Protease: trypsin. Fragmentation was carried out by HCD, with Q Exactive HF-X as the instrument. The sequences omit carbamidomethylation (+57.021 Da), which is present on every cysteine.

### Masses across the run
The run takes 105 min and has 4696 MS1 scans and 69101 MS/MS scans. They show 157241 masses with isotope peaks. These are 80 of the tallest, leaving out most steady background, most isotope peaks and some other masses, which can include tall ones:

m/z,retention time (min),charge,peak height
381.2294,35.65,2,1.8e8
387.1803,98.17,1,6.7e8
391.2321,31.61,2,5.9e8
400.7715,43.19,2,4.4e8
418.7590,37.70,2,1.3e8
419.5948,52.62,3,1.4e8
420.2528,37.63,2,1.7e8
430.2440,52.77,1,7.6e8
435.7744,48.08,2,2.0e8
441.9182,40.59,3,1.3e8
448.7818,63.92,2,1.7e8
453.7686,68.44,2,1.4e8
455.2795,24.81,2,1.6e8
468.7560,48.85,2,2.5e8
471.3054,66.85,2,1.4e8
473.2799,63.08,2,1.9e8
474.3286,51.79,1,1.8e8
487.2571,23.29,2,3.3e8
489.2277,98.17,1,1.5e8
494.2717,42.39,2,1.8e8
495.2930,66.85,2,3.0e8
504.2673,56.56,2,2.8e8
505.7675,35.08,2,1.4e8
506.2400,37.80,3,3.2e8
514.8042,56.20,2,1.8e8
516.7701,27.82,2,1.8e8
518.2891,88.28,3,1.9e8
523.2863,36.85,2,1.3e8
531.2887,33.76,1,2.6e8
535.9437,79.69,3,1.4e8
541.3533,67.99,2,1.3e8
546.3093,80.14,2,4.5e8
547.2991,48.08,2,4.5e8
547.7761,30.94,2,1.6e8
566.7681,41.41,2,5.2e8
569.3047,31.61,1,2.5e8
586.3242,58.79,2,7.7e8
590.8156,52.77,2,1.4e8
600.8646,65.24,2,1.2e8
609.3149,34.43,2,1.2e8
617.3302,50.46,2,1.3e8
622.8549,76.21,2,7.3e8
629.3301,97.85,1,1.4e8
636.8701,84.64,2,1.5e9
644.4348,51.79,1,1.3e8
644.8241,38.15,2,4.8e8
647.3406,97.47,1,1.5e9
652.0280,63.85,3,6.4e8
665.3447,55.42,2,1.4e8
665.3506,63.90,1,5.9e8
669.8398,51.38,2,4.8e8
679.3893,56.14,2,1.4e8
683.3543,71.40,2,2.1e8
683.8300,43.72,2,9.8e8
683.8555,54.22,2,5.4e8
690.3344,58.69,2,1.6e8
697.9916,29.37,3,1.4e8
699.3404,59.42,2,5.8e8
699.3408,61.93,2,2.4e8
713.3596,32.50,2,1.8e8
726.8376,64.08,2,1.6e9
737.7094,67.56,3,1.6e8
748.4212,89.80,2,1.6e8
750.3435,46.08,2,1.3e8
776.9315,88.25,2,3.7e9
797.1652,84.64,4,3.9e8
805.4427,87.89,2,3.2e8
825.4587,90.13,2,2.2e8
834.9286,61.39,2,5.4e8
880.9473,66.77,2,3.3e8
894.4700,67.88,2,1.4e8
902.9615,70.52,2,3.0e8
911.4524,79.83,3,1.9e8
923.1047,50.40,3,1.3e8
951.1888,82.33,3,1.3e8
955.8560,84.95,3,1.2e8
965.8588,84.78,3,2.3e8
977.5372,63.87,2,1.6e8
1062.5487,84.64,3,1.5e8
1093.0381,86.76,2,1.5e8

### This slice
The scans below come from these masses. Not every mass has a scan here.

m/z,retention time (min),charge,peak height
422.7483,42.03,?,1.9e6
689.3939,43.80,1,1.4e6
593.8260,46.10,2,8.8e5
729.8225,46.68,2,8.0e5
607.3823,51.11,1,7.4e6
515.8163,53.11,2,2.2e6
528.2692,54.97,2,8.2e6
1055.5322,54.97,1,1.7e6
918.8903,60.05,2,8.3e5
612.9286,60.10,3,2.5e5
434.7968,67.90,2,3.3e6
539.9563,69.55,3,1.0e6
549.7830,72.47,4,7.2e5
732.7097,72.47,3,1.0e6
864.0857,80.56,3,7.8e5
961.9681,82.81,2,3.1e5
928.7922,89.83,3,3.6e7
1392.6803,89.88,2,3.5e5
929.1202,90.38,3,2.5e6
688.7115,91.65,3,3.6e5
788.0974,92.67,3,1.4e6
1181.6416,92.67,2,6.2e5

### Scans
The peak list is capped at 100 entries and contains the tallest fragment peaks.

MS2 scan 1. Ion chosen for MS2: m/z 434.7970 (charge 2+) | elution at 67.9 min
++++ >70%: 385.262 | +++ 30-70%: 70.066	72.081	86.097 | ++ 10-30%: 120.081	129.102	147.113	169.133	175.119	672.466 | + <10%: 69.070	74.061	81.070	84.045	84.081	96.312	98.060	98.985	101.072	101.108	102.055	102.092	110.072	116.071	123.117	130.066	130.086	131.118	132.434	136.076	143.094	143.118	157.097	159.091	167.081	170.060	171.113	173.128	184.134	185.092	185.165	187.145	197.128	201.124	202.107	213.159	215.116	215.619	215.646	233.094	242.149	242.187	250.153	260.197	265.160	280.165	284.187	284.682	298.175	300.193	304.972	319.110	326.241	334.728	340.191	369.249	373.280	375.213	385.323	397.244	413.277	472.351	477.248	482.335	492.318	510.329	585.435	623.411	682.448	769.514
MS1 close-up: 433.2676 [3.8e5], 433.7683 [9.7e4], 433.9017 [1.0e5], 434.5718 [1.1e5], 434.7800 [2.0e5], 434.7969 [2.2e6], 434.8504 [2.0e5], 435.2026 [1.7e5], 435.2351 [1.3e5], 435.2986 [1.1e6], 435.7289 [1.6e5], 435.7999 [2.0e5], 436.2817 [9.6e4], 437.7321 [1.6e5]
Hits:
#1 PVVTLVIK (highly likely, 85%)
#2 VPVTLVIK (less likely, 10%)
The order of two neighbouring residues is in doubt.
Peak assignments under the best match: 70.066 = immonium P | 72.081 = immonium V | 86.097 = immonium L/I | 147.113 = y(1) | 672.466 = y(6) | 169.133 = a(2) | 129.102 = y(1)-H2O | 84.081 = immonium K-NH3 | 130.086 = y(1)-NH3 | 197.128 = b(2) | 397.244 = b(4) | 510.329 = b(5) | 472.351 = y(4) | 300.193 = int. VVT | 260.197 = y(2) | 413.277 = int. VVTL | 201.124 = int. VT | 213.159 = int. LV | 369.249 = a(4) | 492.318 = b(5)-H2O | 173.128 = int. VT-CO | 326.241 = int. LVI | 185.165 = int. LV-CO | 74.061 = immonium T | 482.335 = a(5) | 101.108 = immonium K | 242.187 = y(2)-H2O

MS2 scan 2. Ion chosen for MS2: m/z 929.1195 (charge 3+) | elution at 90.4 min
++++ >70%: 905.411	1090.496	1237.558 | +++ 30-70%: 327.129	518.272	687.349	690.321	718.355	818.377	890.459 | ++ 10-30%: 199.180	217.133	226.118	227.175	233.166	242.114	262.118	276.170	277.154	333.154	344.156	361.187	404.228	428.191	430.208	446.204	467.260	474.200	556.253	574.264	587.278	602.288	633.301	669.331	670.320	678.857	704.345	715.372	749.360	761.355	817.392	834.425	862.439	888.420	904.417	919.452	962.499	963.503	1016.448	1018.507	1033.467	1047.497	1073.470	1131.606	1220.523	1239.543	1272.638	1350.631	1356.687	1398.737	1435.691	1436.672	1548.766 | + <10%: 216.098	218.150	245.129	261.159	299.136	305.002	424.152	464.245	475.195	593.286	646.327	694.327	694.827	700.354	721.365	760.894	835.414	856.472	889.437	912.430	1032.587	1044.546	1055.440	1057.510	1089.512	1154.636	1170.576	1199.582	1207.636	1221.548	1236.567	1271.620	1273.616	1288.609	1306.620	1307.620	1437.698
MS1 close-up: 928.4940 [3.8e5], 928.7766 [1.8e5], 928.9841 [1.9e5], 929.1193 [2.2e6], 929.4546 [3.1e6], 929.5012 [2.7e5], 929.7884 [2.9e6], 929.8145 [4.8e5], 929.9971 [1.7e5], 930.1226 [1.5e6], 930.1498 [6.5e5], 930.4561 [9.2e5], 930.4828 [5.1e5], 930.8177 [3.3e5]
Hits:
#1 SGPFGQIFKPDNFIFGQSGAGN[+0.9840]NWAK (highly likely, 90%)
#2 SGPFGQIFKPDNFIFGQSGAGNN[+0.9840]WAK (less likely, 5%)
Positional isomers that this scan does not fully resolve.
Peak assignments under the best match: 1237.558 = y(12) | 1090.496 = y(11) | 905.411 = y(9) | 818.377 = y(8) | 518.272 = y(4) | 690.321 = y(6) | 687.349 = b(7) | 327.129 = int. PDN | 718.355 = b(13)^2 | 217.133 = int. PF-CO | 834.425 = b(8) | 761.355 = y(7) | 474.200 = int. PDNF | 1435.691 = b(13) | 633.301 = y(5) | 556.253 = b(6)-H2O | 670.320 = b(7)-NH3 | 242.114 = b(3) | 574.264 = b(6) | 404.228 = y(3) | 1548.766 = b(14) | 430.208 = int. PFGQ | 817.392 = b(8)-NH3 | 276.170 = int. FK | 587.278 = int. PDNFI | 1016.448 = y(10)-NH3 | 1350.631 = y(13) | 446.204 = b(5) | 428.191 = b(5)-H2O | 669.331 = b(7)-H2O | 1220.523 = y(12)-NH3 | 963.503 = b(9)+i | 962.499 = b(9) | 1033.467 = y(10) | 333.154 = int. FGQ | 749.360 = y(14)^2 | 233.166 = int. IF-CO | 1073.470 = y(11)-NH3 | 344.156 = int. QSGA | 262.118 = int. NF | 1272.638 = y(23)^2 | 1271.620 = b(12)-NH3 | 218.150 = y(2) | 245.129 = int. PF | 1170.576 = y(21)^2 | 1288.609 = b(12) | 912.430 = y(17)^2 | 261.159 = int. IF | 216.098 = int. QS

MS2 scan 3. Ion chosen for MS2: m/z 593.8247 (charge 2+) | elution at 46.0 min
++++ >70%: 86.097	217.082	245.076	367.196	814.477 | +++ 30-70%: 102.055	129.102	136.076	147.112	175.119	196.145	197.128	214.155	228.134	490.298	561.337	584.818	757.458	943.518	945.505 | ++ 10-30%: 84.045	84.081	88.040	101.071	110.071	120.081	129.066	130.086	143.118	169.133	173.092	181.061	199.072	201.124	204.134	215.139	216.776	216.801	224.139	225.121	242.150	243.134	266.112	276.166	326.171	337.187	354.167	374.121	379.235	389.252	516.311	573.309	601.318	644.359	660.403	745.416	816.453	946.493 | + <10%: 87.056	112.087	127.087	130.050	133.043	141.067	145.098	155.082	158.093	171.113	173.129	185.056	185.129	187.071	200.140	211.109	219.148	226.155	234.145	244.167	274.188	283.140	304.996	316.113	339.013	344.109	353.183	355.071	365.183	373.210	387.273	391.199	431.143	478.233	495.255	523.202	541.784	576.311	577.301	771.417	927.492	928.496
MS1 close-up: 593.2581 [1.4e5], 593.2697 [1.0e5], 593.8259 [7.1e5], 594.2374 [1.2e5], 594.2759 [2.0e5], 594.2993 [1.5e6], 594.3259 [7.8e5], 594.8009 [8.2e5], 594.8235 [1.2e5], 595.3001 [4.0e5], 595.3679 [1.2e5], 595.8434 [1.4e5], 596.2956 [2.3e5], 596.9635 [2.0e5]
Hits:
#1 QIEATQELVR (almost certain, 99%)
Peak assignments: 86.097 = immonium L/I | 945.505 = y(8) | 175.119 = y(1) | 214.155 = a(2) | 102.055 = immonium E | 584.818 = precursor-H2O^2 | 816.453 = y(7) | 745.416 = y(6) | 84.045 = immonium E-H2O | 225.121 = b(2)-NH3 | 224.139 = b(2)-H2O | 354.167 = b(3)-NH3 | 101.071 = a(1) | 516.311 = y(4) | 242.150 = b(2) | 387.273 = y(3) | 373.210 = y(6)^2 | 353.183 = b(3)-H2O | 274.188 = y(2) | 158.093 = y(1)-NH3 | 928.496 = y(8)-H2O+i | 112.087 = immonium R-NH3 | 927.492 = y(8)-H2O

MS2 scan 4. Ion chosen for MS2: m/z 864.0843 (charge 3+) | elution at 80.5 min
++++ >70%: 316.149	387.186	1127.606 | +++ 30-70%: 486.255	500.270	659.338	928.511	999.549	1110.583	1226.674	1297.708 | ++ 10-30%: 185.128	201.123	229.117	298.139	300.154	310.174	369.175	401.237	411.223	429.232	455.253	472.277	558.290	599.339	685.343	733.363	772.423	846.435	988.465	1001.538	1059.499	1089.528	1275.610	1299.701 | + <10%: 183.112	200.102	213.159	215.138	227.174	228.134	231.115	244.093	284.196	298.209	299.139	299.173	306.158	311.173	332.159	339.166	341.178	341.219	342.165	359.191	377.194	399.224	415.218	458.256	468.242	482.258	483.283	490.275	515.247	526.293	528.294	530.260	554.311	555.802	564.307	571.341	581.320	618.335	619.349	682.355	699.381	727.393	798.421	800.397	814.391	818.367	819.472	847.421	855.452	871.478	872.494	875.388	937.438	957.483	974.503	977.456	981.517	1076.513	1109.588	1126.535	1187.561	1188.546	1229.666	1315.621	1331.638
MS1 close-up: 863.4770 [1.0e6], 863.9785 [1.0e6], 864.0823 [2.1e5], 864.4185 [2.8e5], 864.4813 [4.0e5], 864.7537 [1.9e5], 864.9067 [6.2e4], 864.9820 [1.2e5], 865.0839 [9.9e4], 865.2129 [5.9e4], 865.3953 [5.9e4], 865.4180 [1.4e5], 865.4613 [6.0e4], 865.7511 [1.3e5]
Hits:
#1 YTEHSTVGLAQQWDQLDQLAMR (highly likely, 90%)
Peak assignments: 1089.528 = y(9) | 1275.610 = y(10) | 733.363 = y(6) | 988.465 = b(9) | 846.435 = y(7) | 1059.499 = b(10) | 377.194 = y(3) | 618.335 = y(5) | 306.158 = y(2) | 1187.561 = b(11) | 974.503 = y(8) | 1315.621 = b(12) | 875.388 = b(8) | 957.483 = y(8)-NH3 | 415.218 = y(7)-NH3^2 | 530.260 = b(10)^2 | 490.275 = y(4) | 818.367 = b(7)

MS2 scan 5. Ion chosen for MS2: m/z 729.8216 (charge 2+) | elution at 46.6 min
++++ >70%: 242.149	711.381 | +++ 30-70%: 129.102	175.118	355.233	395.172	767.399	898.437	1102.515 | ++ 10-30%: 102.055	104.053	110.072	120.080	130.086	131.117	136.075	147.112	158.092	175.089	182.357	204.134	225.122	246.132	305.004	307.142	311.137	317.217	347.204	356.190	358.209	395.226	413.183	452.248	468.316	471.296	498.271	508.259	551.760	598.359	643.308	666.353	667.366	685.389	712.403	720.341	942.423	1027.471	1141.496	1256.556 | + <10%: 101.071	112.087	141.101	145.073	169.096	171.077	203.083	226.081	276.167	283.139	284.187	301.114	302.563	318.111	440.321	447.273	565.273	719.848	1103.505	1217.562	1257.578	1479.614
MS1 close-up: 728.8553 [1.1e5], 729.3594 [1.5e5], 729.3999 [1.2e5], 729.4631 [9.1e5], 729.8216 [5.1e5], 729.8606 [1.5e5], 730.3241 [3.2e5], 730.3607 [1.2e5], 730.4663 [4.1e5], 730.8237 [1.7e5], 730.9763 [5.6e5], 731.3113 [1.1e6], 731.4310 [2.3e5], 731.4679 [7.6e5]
Hits:
#1 MADNEMTGYVATR (almost certain, 99%)
Peak assignments: 175.118 = y(1) | 767.399 = y(7) | 898.437 = y(8) | 666.353 = y(6) | 136.075 = immonium Y | 104.053 = immonium M | 175.089 = a(2) | 1027.471 = y(9) | 347.204 = y(3) | 102.055 = immonium E | 1256.556 = y(11) | 158.092 = y(1)-NH3 | 203.083 = b(2) | 276.167 = y(2) | 318.111 = b(3) | 112.087 = immonium R-NH3 | 301.114 = int. ADN

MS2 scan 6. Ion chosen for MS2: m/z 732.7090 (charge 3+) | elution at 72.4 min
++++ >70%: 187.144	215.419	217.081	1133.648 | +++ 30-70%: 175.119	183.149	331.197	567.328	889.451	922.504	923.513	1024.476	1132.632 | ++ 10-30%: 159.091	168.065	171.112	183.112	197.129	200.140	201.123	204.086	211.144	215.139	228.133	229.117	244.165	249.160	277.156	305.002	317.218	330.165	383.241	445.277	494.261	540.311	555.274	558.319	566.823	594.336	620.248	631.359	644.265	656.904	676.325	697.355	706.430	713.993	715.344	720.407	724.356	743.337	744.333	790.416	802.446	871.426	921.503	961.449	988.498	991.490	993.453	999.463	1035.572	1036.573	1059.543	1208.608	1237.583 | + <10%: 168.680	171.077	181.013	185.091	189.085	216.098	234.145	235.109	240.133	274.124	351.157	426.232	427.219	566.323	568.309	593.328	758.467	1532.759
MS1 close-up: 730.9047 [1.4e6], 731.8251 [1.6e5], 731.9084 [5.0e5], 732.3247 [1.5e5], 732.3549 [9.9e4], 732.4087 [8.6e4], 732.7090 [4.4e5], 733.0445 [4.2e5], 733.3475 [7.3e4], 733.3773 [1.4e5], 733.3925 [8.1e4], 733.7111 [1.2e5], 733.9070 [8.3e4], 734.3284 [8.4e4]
Hits:
#1 TIEVSHWGNIAVEETFHVK (highly likely, 90%)
Peak assignments: 187.144 = a(2) | 889.451 = y(7) | 1024.476 = b(9) | 988.498 = y(8) | 1059.543 = y(9) | 215.139 = b(2) | 991.490 = y(17)^2 | 159.091 = immonium W | 1208.608 = b(11) | 383.241 = y(3) | 631.359 = y(5) | 197.129 = b(2)-H2O | 871.426 = y(7)-H2O | 427.219 = b(7)^2

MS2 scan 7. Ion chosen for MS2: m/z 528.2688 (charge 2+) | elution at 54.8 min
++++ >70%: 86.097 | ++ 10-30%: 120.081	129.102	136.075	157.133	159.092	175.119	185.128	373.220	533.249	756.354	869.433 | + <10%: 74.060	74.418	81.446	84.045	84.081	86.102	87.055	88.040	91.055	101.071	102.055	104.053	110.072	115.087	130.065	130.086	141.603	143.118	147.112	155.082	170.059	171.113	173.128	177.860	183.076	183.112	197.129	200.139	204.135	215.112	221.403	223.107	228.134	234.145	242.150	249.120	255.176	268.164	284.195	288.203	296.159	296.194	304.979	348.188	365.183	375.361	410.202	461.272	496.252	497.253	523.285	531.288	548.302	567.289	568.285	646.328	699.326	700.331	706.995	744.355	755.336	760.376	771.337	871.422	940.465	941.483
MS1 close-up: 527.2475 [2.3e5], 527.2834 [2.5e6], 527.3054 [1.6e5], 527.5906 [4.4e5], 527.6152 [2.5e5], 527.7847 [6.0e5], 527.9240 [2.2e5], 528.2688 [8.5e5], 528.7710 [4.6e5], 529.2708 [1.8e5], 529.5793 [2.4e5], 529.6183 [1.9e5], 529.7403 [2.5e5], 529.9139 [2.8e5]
Hits:
#1 [-17.0265]-QAINICPTR (almost certain, 99%)
Peak assignments: 86.097 = immonium L/I | 533.249 = y(4) | 373.220 = y(3) | 175.119 = y(1) | 760.376 = y(6) | 646.328 = y(5) | 523.285 = b(5) | 87.055 = immonium N | 268.164 = a(3) | 410.202 = b(4) | 296.159 = b(3) | 84.045 = a(1) | 101.071 = immonium Q | 74.060 = immonium T | 183.076 = b(2) | 155.082 = a(2)

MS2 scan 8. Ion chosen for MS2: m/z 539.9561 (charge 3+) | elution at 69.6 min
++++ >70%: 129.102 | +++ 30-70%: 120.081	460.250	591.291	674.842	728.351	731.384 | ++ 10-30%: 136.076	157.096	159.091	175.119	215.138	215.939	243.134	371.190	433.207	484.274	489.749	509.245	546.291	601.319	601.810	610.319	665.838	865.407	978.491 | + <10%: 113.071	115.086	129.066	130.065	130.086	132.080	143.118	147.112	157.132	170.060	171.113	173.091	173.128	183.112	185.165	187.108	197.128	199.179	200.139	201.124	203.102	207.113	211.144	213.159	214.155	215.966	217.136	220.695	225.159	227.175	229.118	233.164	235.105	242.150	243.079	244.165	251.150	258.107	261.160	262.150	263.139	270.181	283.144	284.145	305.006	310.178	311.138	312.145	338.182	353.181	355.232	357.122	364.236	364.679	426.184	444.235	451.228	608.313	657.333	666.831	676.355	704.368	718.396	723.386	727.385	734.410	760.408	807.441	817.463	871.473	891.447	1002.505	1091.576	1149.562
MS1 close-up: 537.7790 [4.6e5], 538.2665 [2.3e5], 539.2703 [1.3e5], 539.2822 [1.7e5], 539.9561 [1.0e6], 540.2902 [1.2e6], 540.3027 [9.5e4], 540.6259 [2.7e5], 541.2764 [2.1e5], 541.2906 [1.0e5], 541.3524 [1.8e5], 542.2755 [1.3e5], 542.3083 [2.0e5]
Hits:
#1 GVLEQIIHHMPTSR (almost certain, 99%)
Peak assignments: 129.102 = a(2) | 460.250 = y(4) | 731.384 = y(12)^2 | 728.351 = y(6) | 674.842 = y(11)^2 | 591.291 = y(5) | 433.207 = y(7)^2 | 865.407 = y(7) | 601.810 = y(10)-NH3^2 | 157.096 = b(2) | 371.190 = int. LEQ | 610.319 = y(10)^2 | 175.119 = y(1) | 978.491 = y(8) | 215.138 = int. LE-CO | 665.838 = y(11)-H2O^2 | 243.134 = int. LE | 601.319 = y(10)-H2O^2 | 489.749 = y(8)^2 | 546.291 = y(9)^2 | 484.274 = int. LEQI | 270.181 = b(3) | 258.107 = int. EQ | 185.165 = int. VL-CO | 364.679 = y(6)^2 | 251.150 = int. IH | 242.150 = int. QI | 213.159 = int. VL | 353.181 = int. LEQ-H2O | 1091.576 = y(9) | 199.179 = int. II-CO | 214.155 = int. QI-CO | 262.150 = y(2) | 227.175 = int. II | 355.232 = int. QII | 364.236 = int. IIH

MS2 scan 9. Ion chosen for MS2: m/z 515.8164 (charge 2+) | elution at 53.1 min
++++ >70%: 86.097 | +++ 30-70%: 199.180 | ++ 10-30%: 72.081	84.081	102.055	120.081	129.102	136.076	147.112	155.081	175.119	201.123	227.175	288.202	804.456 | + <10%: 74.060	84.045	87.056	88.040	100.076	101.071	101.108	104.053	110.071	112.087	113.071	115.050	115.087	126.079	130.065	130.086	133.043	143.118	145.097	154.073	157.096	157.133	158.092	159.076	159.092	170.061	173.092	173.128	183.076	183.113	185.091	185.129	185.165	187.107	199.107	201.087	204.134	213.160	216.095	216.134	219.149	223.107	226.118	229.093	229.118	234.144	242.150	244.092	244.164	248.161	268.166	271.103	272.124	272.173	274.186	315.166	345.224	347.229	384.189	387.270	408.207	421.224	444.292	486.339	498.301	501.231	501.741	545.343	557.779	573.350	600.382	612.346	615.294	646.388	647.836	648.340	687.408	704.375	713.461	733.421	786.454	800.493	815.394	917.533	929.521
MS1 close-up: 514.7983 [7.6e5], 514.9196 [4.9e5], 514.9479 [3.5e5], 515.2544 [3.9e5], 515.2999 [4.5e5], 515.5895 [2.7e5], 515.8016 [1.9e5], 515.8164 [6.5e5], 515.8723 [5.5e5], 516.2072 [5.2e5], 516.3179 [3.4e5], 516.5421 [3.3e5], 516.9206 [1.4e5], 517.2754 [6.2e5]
Hits:
#1 LIASTTVLGR (almost certain, 98%)
Peak assignments: 86.097 = immonium L/I | 199.180 = a(2) | 804.456 = y(8) | 72.081 = immonium V | 175.119 = y(1) | 227.175 = b(2) | 733.421 = y(7) | 74.060 = immonium T | 158.092 = y(1)-NH3 | 646.388 = y(6) | 545.343 = y(5) | 444.292 = y(4) | 112.087 = immonium R-NH3 | 917.533 = y(9) | 345.224 = y(3)

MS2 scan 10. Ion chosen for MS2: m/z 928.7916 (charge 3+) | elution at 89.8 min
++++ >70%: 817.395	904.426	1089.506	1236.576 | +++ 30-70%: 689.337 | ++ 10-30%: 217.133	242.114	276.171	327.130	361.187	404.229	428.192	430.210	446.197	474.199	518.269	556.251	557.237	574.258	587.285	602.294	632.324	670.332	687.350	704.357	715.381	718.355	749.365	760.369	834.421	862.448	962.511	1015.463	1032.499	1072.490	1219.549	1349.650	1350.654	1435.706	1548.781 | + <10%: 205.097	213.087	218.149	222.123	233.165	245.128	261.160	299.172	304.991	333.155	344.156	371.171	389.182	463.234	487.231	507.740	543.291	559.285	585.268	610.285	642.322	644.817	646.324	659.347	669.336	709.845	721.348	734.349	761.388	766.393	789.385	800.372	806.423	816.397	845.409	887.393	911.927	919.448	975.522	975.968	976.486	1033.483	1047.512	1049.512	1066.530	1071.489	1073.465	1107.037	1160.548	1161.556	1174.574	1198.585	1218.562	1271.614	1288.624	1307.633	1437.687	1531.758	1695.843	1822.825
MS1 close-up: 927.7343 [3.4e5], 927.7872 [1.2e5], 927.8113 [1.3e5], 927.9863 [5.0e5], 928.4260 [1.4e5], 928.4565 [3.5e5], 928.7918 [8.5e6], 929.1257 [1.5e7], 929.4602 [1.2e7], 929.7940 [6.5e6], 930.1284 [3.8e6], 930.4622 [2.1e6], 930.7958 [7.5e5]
Against scan 2, this peptide measures about 0.98 Da lighter. The peaks in common include that scan's b(9), b(12), b(13), b(13)^2, b(14), y(2), y(3) and y(4). Moved by the same mass: scan 2's y(5) to 632.324, y(6) to 689.337, y(7) to 760.369, y(8) to 817.395, y(9) to 904.426.
Hits:
#1 SGPFGQIFKPDNFIFGQSGAGNNWAK (almost certain, 99%)
Peak assignments: 1236.576 = y(12) | 1089.506 = y(11) | 904.426 = y(9) | 817.395 = y(8) | 689.337 = y(6) | 834.421 = b(8) | 687.350 = b(7) | 718.355 = b(13)^2 | 217.133 = int. PF-CO | 361.187 = a(4) | 1435.706 = b(13) | 242.114 = b(3) | 474.199 = int. PDNF | 574.258 = b(6) | 1219.549 = y(12)-NH3 | 760.369 = y(7) | 446.197 = b(5) | 1015.463 = y(10)-NH3 | 1032.499 = y(10) | 327.130 = int. PDN | 962.511 = b(9) | 1072.490 = y(11)-NH3 | 1548.781 = b(14) | 587.285 = int. PDNFI | 276.171 = int. FK | 632.324 = y(5) | 404.229 = y(3) | 428.192 = b(5)-H2O | 670.332 = b(7)-NH3 | 556.251 = b(6)-H2O | 430.210 = int. PFGQ | 518.269 = y(4) | 1350.654 = y(13)+i | 557.237 = b(6)-NH3 | 1349.650 = y(13) | 507.740 = y(10)-H2O^2 | 261.160 = int. IF | 1288.624 = b(12) | 709.845 = b(13)-NH3^2 | 333.155 = int. FGQ | 218.149 = y(2) | 1161.556 = y(21)-NH3^2 | 1822.825 = y(17) | 233.165 = int. IF-CO | 975.968 = y(18)^2 | 344.156 = int. QSGA | 1049.512 = y(19)^2 | 1071.489 = y(11)-H2O | 1198.585 = y(22)^2 | 659.347 = a(7) | 389.182 = b(4) | 734.349 = int. PDNFIF | 1218.562 = y(12)-H2O | 245.128 = int. PF | 205.097 = int. FG | 644.817 = b(12)^2 | 887.393 = y(9)-NH3 | 543.291 = int. PFGQI | 816.397 = b(8)-H2O | 669.336 = b(7)-H2O | 911.927 = y(17)^2 | 371.171 = b(4)-H2O | 299.172 = int. GQI | 213.087 = int. PD | 800.372 = y(8)-NH3 | 1531.758 = b(14)-NH3 | 610.285 = y(12)-NH3^2 | 1174.574 = b(11) | 806.423 = a(8) | 766.393 = b(14)-NH3^2 | 1695.843 = b(15) | 1271.614 = b(12)-NH3

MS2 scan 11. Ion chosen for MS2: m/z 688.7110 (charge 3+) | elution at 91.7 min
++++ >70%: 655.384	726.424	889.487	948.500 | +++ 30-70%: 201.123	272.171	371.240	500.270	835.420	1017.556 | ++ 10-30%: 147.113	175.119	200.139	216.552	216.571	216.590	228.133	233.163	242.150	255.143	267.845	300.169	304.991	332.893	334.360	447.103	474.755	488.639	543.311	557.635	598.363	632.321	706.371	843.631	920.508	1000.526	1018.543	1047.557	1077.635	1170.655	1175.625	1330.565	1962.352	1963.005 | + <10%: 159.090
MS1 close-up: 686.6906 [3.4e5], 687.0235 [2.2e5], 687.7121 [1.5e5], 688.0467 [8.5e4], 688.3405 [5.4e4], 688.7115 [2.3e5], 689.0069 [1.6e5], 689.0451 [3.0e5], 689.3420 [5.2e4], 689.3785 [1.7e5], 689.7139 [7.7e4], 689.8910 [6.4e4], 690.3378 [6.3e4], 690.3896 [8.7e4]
Hits:
#1 KVSDLYELVQYAGNIVPR (almost certain, 99%)
Peak assignments: 655.384 = y(6) | 726.424 = y(7) | 889.487 = y(8) | 948.500 = b(8) | 272.171 = y(2) | 835.420 = b(7) | 1017.556 = y(9) | 371.240 = y(3) | 175.119 = y(1) | 598.363 = y(5) | 1047.557 = b(9) | 228.133 = int. VQ | 1175.625 = b(10) | 255.143 = y(2)-NH3 | 1000.526 = y(9)-NH3 | 200.139 = int. VQ-CO | 474.755 = b(8)^2 | 920.508 = a(8) | 543.311 = b(5) | 706.371 = b(6)

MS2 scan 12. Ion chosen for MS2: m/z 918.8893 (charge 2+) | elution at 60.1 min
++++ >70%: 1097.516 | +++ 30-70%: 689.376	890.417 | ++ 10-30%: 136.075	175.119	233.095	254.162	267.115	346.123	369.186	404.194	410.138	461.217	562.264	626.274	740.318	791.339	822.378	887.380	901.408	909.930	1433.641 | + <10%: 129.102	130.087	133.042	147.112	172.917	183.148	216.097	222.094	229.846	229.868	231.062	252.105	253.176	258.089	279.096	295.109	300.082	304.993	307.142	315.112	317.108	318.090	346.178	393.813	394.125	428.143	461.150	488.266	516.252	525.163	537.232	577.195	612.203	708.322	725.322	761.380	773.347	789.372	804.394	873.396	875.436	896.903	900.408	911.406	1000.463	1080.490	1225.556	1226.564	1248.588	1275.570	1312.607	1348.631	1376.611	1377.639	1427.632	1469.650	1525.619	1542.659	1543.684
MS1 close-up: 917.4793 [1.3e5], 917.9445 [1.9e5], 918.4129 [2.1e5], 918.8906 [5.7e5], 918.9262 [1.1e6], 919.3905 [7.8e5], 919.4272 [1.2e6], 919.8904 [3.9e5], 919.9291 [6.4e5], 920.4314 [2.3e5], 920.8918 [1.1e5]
Hits:
#1 MYDDSQPLFNCYQR (almost certain, 99%)
Peak assignments: 1097.516 = y(8) | 267.115 = a(2) | 740.318 = y(5) | 175.119 = y(1) | 887.380 = y(6) | 136.075 = immonium Y | 626.274 = y(4) | 410.138 = b(3) | 525.163 = b(4) | 394.125 = int. YDD | 1542.659 = y(12) | 1312.607 = y(10) | 295.109 = b(2) | 1000.463 = y(7) | 1525.619 = y(12)-NH3 | 318.090 = int. DDS | 133.042 = immonium C(cam) | 300.082 = int. DDS-H2O | 1427.632 = y(11) | 1080.490 = y(8)-NH3

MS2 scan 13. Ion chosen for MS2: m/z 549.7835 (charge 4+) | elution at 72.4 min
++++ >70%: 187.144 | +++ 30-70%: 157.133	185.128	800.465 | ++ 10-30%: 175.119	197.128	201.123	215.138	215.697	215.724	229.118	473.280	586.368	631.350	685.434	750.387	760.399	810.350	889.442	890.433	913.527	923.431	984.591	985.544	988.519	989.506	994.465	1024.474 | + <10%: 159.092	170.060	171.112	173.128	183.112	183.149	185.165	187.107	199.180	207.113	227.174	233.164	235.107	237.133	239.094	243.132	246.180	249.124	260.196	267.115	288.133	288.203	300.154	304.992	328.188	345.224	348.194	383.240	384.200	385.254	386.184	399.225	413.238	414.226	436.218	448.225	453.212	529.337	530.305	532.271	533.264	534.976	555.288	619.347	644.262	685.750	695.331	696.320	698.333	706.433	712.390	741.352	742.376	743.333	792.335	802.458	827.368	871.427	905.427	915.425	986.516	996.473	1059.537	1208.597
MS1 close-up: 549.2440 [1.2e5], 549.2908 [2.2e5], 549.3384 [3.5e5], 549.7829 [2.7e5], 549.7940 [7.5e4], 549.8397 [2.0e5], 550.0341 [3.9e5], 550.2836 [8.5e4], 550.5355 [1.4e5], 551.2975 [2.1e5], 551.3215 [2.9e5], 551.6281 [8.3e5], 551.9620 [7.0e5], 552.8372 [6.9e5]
Same neutral mass as scan 6, in a different charge state and at about the same time. The peaks in common include that scan's b(2), b(9), b(11), y(3), y(5), y(7), y(8) and y(9).
Hits:
#1 TIEVSHWGNIAVEETFHVK (almost certain, 99%)
Peak assignments: 187.144 = a(2) | 215.138 = b(2) | 889.442 = y(7) | 988.519 = y(8) | 760.399 = y(6) | 631.350 = y(5) | 1024.474 = b(9) | 197.128 = b(2)-H2O | 383.240 = y(3) | 871.427 = y(7)-H2O | 436.218 = y(7)-H2O^2 | 159.092 = immonium W | 300.154 = int. AVE | 413.238 = int. IAVE | 1059.537 = y(9) | 246.180 = y(2) | 1208.597 = b(11) | 530.305 = y(4) | 386.184 = int. TFH | 742.376 = y(6)-H2O | 384.200 = int. FHV

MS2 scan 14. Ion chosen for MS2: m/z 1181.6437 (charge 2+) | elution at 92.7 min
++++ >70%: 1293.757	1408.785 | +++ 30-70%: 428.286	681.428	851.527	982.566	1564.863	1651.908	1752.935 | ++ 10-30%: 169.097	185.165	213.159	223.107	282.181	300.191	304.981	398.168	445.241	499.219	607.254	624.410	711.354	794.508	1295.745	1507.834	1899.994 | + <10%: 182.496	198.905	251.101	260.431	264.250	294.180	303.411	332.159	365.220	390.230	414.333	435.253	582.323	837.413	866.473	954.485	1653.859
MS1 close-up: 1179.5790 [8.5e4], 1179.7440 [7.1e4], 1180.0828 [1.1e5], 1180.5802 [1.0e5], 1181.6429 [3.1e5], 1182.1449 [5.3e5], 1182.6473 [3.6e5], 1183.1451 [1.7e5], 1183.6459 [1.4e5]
Hits:
#1 LVSYFTSGVEPSIMGIGPVPAIK (almost certain, 99%)
Peak assignments: 1408.785 = y(14) | 681.428 = y(7) | 428.286 = y(4) | 1564.863 = y(16) | 982.566 = y(10) | 1651.908 = y(17) | 851.527 = y(9) | 1752.935 = y(18) | 300.191 = b(3) | 213.159 = b(2) | 398.168 = int. SYF | 282.181 = b(3)-H2O | 794.508 = y(8) | 185.165 = a(2) | 1507.834 = y(15) | 169.097 = int. PA | 445.241 = b(4)-H2O | 624.410 = y(6) | 1899.994 = y(19) | 711.354 = b(6) | 499.219 = int. SYFT | 223.107 = int. SY-CO | 837.413 = b(8)-H2O | 251.101 = int. SY | 294.180 = int. PVP | 954.485 = b(9) | 332.159 = int. SIM

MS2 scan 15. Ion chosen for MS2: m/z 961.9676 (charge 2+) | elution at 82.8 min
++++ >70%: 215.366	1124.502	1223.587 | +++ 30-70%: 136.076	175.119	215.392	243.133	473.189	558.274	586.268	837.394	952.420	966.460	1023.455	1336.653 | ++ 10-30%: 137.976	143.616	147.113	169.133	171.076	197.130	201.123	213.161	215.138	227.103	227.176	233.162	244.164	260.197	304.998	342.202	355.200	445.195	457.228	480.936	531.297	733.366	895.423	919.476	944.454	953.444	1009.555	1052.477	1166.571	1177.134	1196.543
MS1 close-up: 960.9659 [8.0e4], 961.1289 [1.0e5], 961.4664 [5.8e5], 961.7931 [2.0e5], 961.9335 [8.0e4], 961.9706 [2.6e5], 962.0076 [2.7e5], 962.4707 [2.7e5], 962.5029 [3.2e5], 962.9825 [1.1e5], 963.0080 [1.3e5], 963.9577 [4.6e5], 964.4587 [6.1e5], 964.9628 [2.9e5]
Hits:
#1 IEDDIIVTADGMELMTR at M+1 (almost certain, 99%)
Peak assignments: 1223.587 = y(11) | 1124.502 = y(10) | 473.189 = b(4) | 1336.653 = y(12) | 837.394 = y(7) | 175.119 = y(1) | 586.268 = b(5) | 1023.455 = y(9) | 558.274 = a(5) | 952.420 = y(8) | 243.133 = b(2) | 213.161 = int. IV | 201.123 = int. VT | 215.138 = a(2) | 457.228 = int. DDII | 342.202 = int. DII | 445.195 = a(4) | 227.176 = int. II

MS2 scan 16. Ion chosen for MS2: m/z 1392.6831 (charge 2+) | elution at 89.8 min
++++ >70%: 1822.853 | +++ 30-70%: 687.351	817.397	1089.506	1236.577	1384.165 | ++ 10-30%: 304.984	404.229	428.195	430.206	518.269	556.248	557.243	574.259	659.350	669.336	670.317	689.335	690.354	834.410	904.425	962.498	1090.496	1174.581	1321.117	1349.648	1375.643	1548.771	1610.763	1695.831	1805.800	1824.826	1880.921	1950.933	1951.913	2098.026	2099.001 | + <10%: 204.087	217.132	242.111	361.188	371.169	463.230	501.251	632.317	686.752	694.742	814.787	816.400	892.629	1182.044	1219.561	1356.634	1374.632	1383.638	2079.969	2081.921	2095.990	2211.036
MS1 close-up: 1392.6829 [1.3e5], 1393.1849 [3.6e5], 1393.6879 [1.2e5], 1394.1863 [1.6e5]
Same neutral mass as scan 10, at another charge and at about the same time. The peaks in common include that scan's y(5), y(6), y(8), y(9), y(11), y(12), y(13) and y(17).
Hits:
#1 SGPFGQIFKPDNFIFGQSGAGNNWAK (almost certain, 99%)
Peak assignments: 1822.853 = y(17) | 1236.577 = y(12) | 1089.506 = y(11) | 1384.165 = precursor-NH3^2 | 687.351 = b(7) | 817.397 = y(8) | 2098.026 = y(19) | 834.410 = b(8) | 574.259 = b(6) | 1950.933 = y(18) | 904.425 = y(9) | 962.498 = b(9) | 1174.581 = b(11) | 670.317 = b(7)-NH3 | 556.248 = b(6)-H2O | 1548.771 = b(14) | 1805.800 = y(17)-NH3 | 404.229 = y(3) | 1695.831 = b(15) | 1349.648 = y(13) | 1610.763 = y(15) | 689.335 = y(6) | 659.350 = a(7) | 557.243 = b(6)-NH3 | 669.336 = b(7)-H2O | 1880.921 = b(17) | 428.195 = b(5)-H2O | 690.354 = int. PFGQIF | 430.206 = int. PFGQ | 518.269 = y(4) | 371.169 = b(4)-H2O | 2095.990 = b(20) | 1219.561 = y(12)-NH3 | 2079.969 = y(19)-H2O | 1182.044 = b(23)-H2O^2 | 816.400 = b(8)-H2O | 501.251 = y(4)-NH3 | 632.317 = y(5) | 242.111 = b(3)

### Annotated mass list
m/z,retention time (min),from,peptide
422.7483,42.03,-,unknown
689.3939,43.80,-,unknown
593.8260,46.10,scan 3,QIEATQELVR
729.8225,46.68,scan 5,MADNEMTGYVATR
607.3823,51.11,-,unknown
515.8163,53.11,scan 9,LIASTTVLGR
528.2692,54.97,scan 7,[-17.0265]-QAINICPTR
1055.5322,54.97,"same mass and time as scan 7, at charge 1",[-17.0265]-QAINICPTR
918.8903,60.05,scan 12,MYDDSQPLFNCYQR
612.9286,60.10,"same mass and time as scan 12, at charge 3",MYDDSQPLFNCYQR
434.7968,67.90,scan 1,PVVTLVIK
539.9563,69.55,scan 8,GVLEQIIHHMPTSR
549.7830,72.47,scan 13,TIEVSHWGNIAVEETFHVK
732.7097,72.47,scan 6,TIEVSHWGNIAVEETFHVK
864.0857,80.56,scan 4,YTEHSTVGLAQQWDQLDQLAMR
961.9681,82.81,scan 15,IEDDIIVTADGMELMTR at M+1
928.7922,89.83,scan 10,SGPFGQIFKPDNFIFGQSGAGNNWAK
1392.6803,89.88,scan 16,SGPFGQIFKPDNFIFGQSGAGNNWAK
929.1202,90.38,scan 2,SGPFGQIFKPDNFIFGQSGAGN[+0.9840]NWAK (site uncertain)
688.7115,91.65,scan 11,KVSDLYELVQYAGNIVPR
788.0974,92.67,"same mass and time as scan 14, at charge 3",LVSYFTSGVEPSIMGIGPVPAIK
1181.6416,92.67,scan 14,LVSYFTSGVEPSIMGIGPVPAIK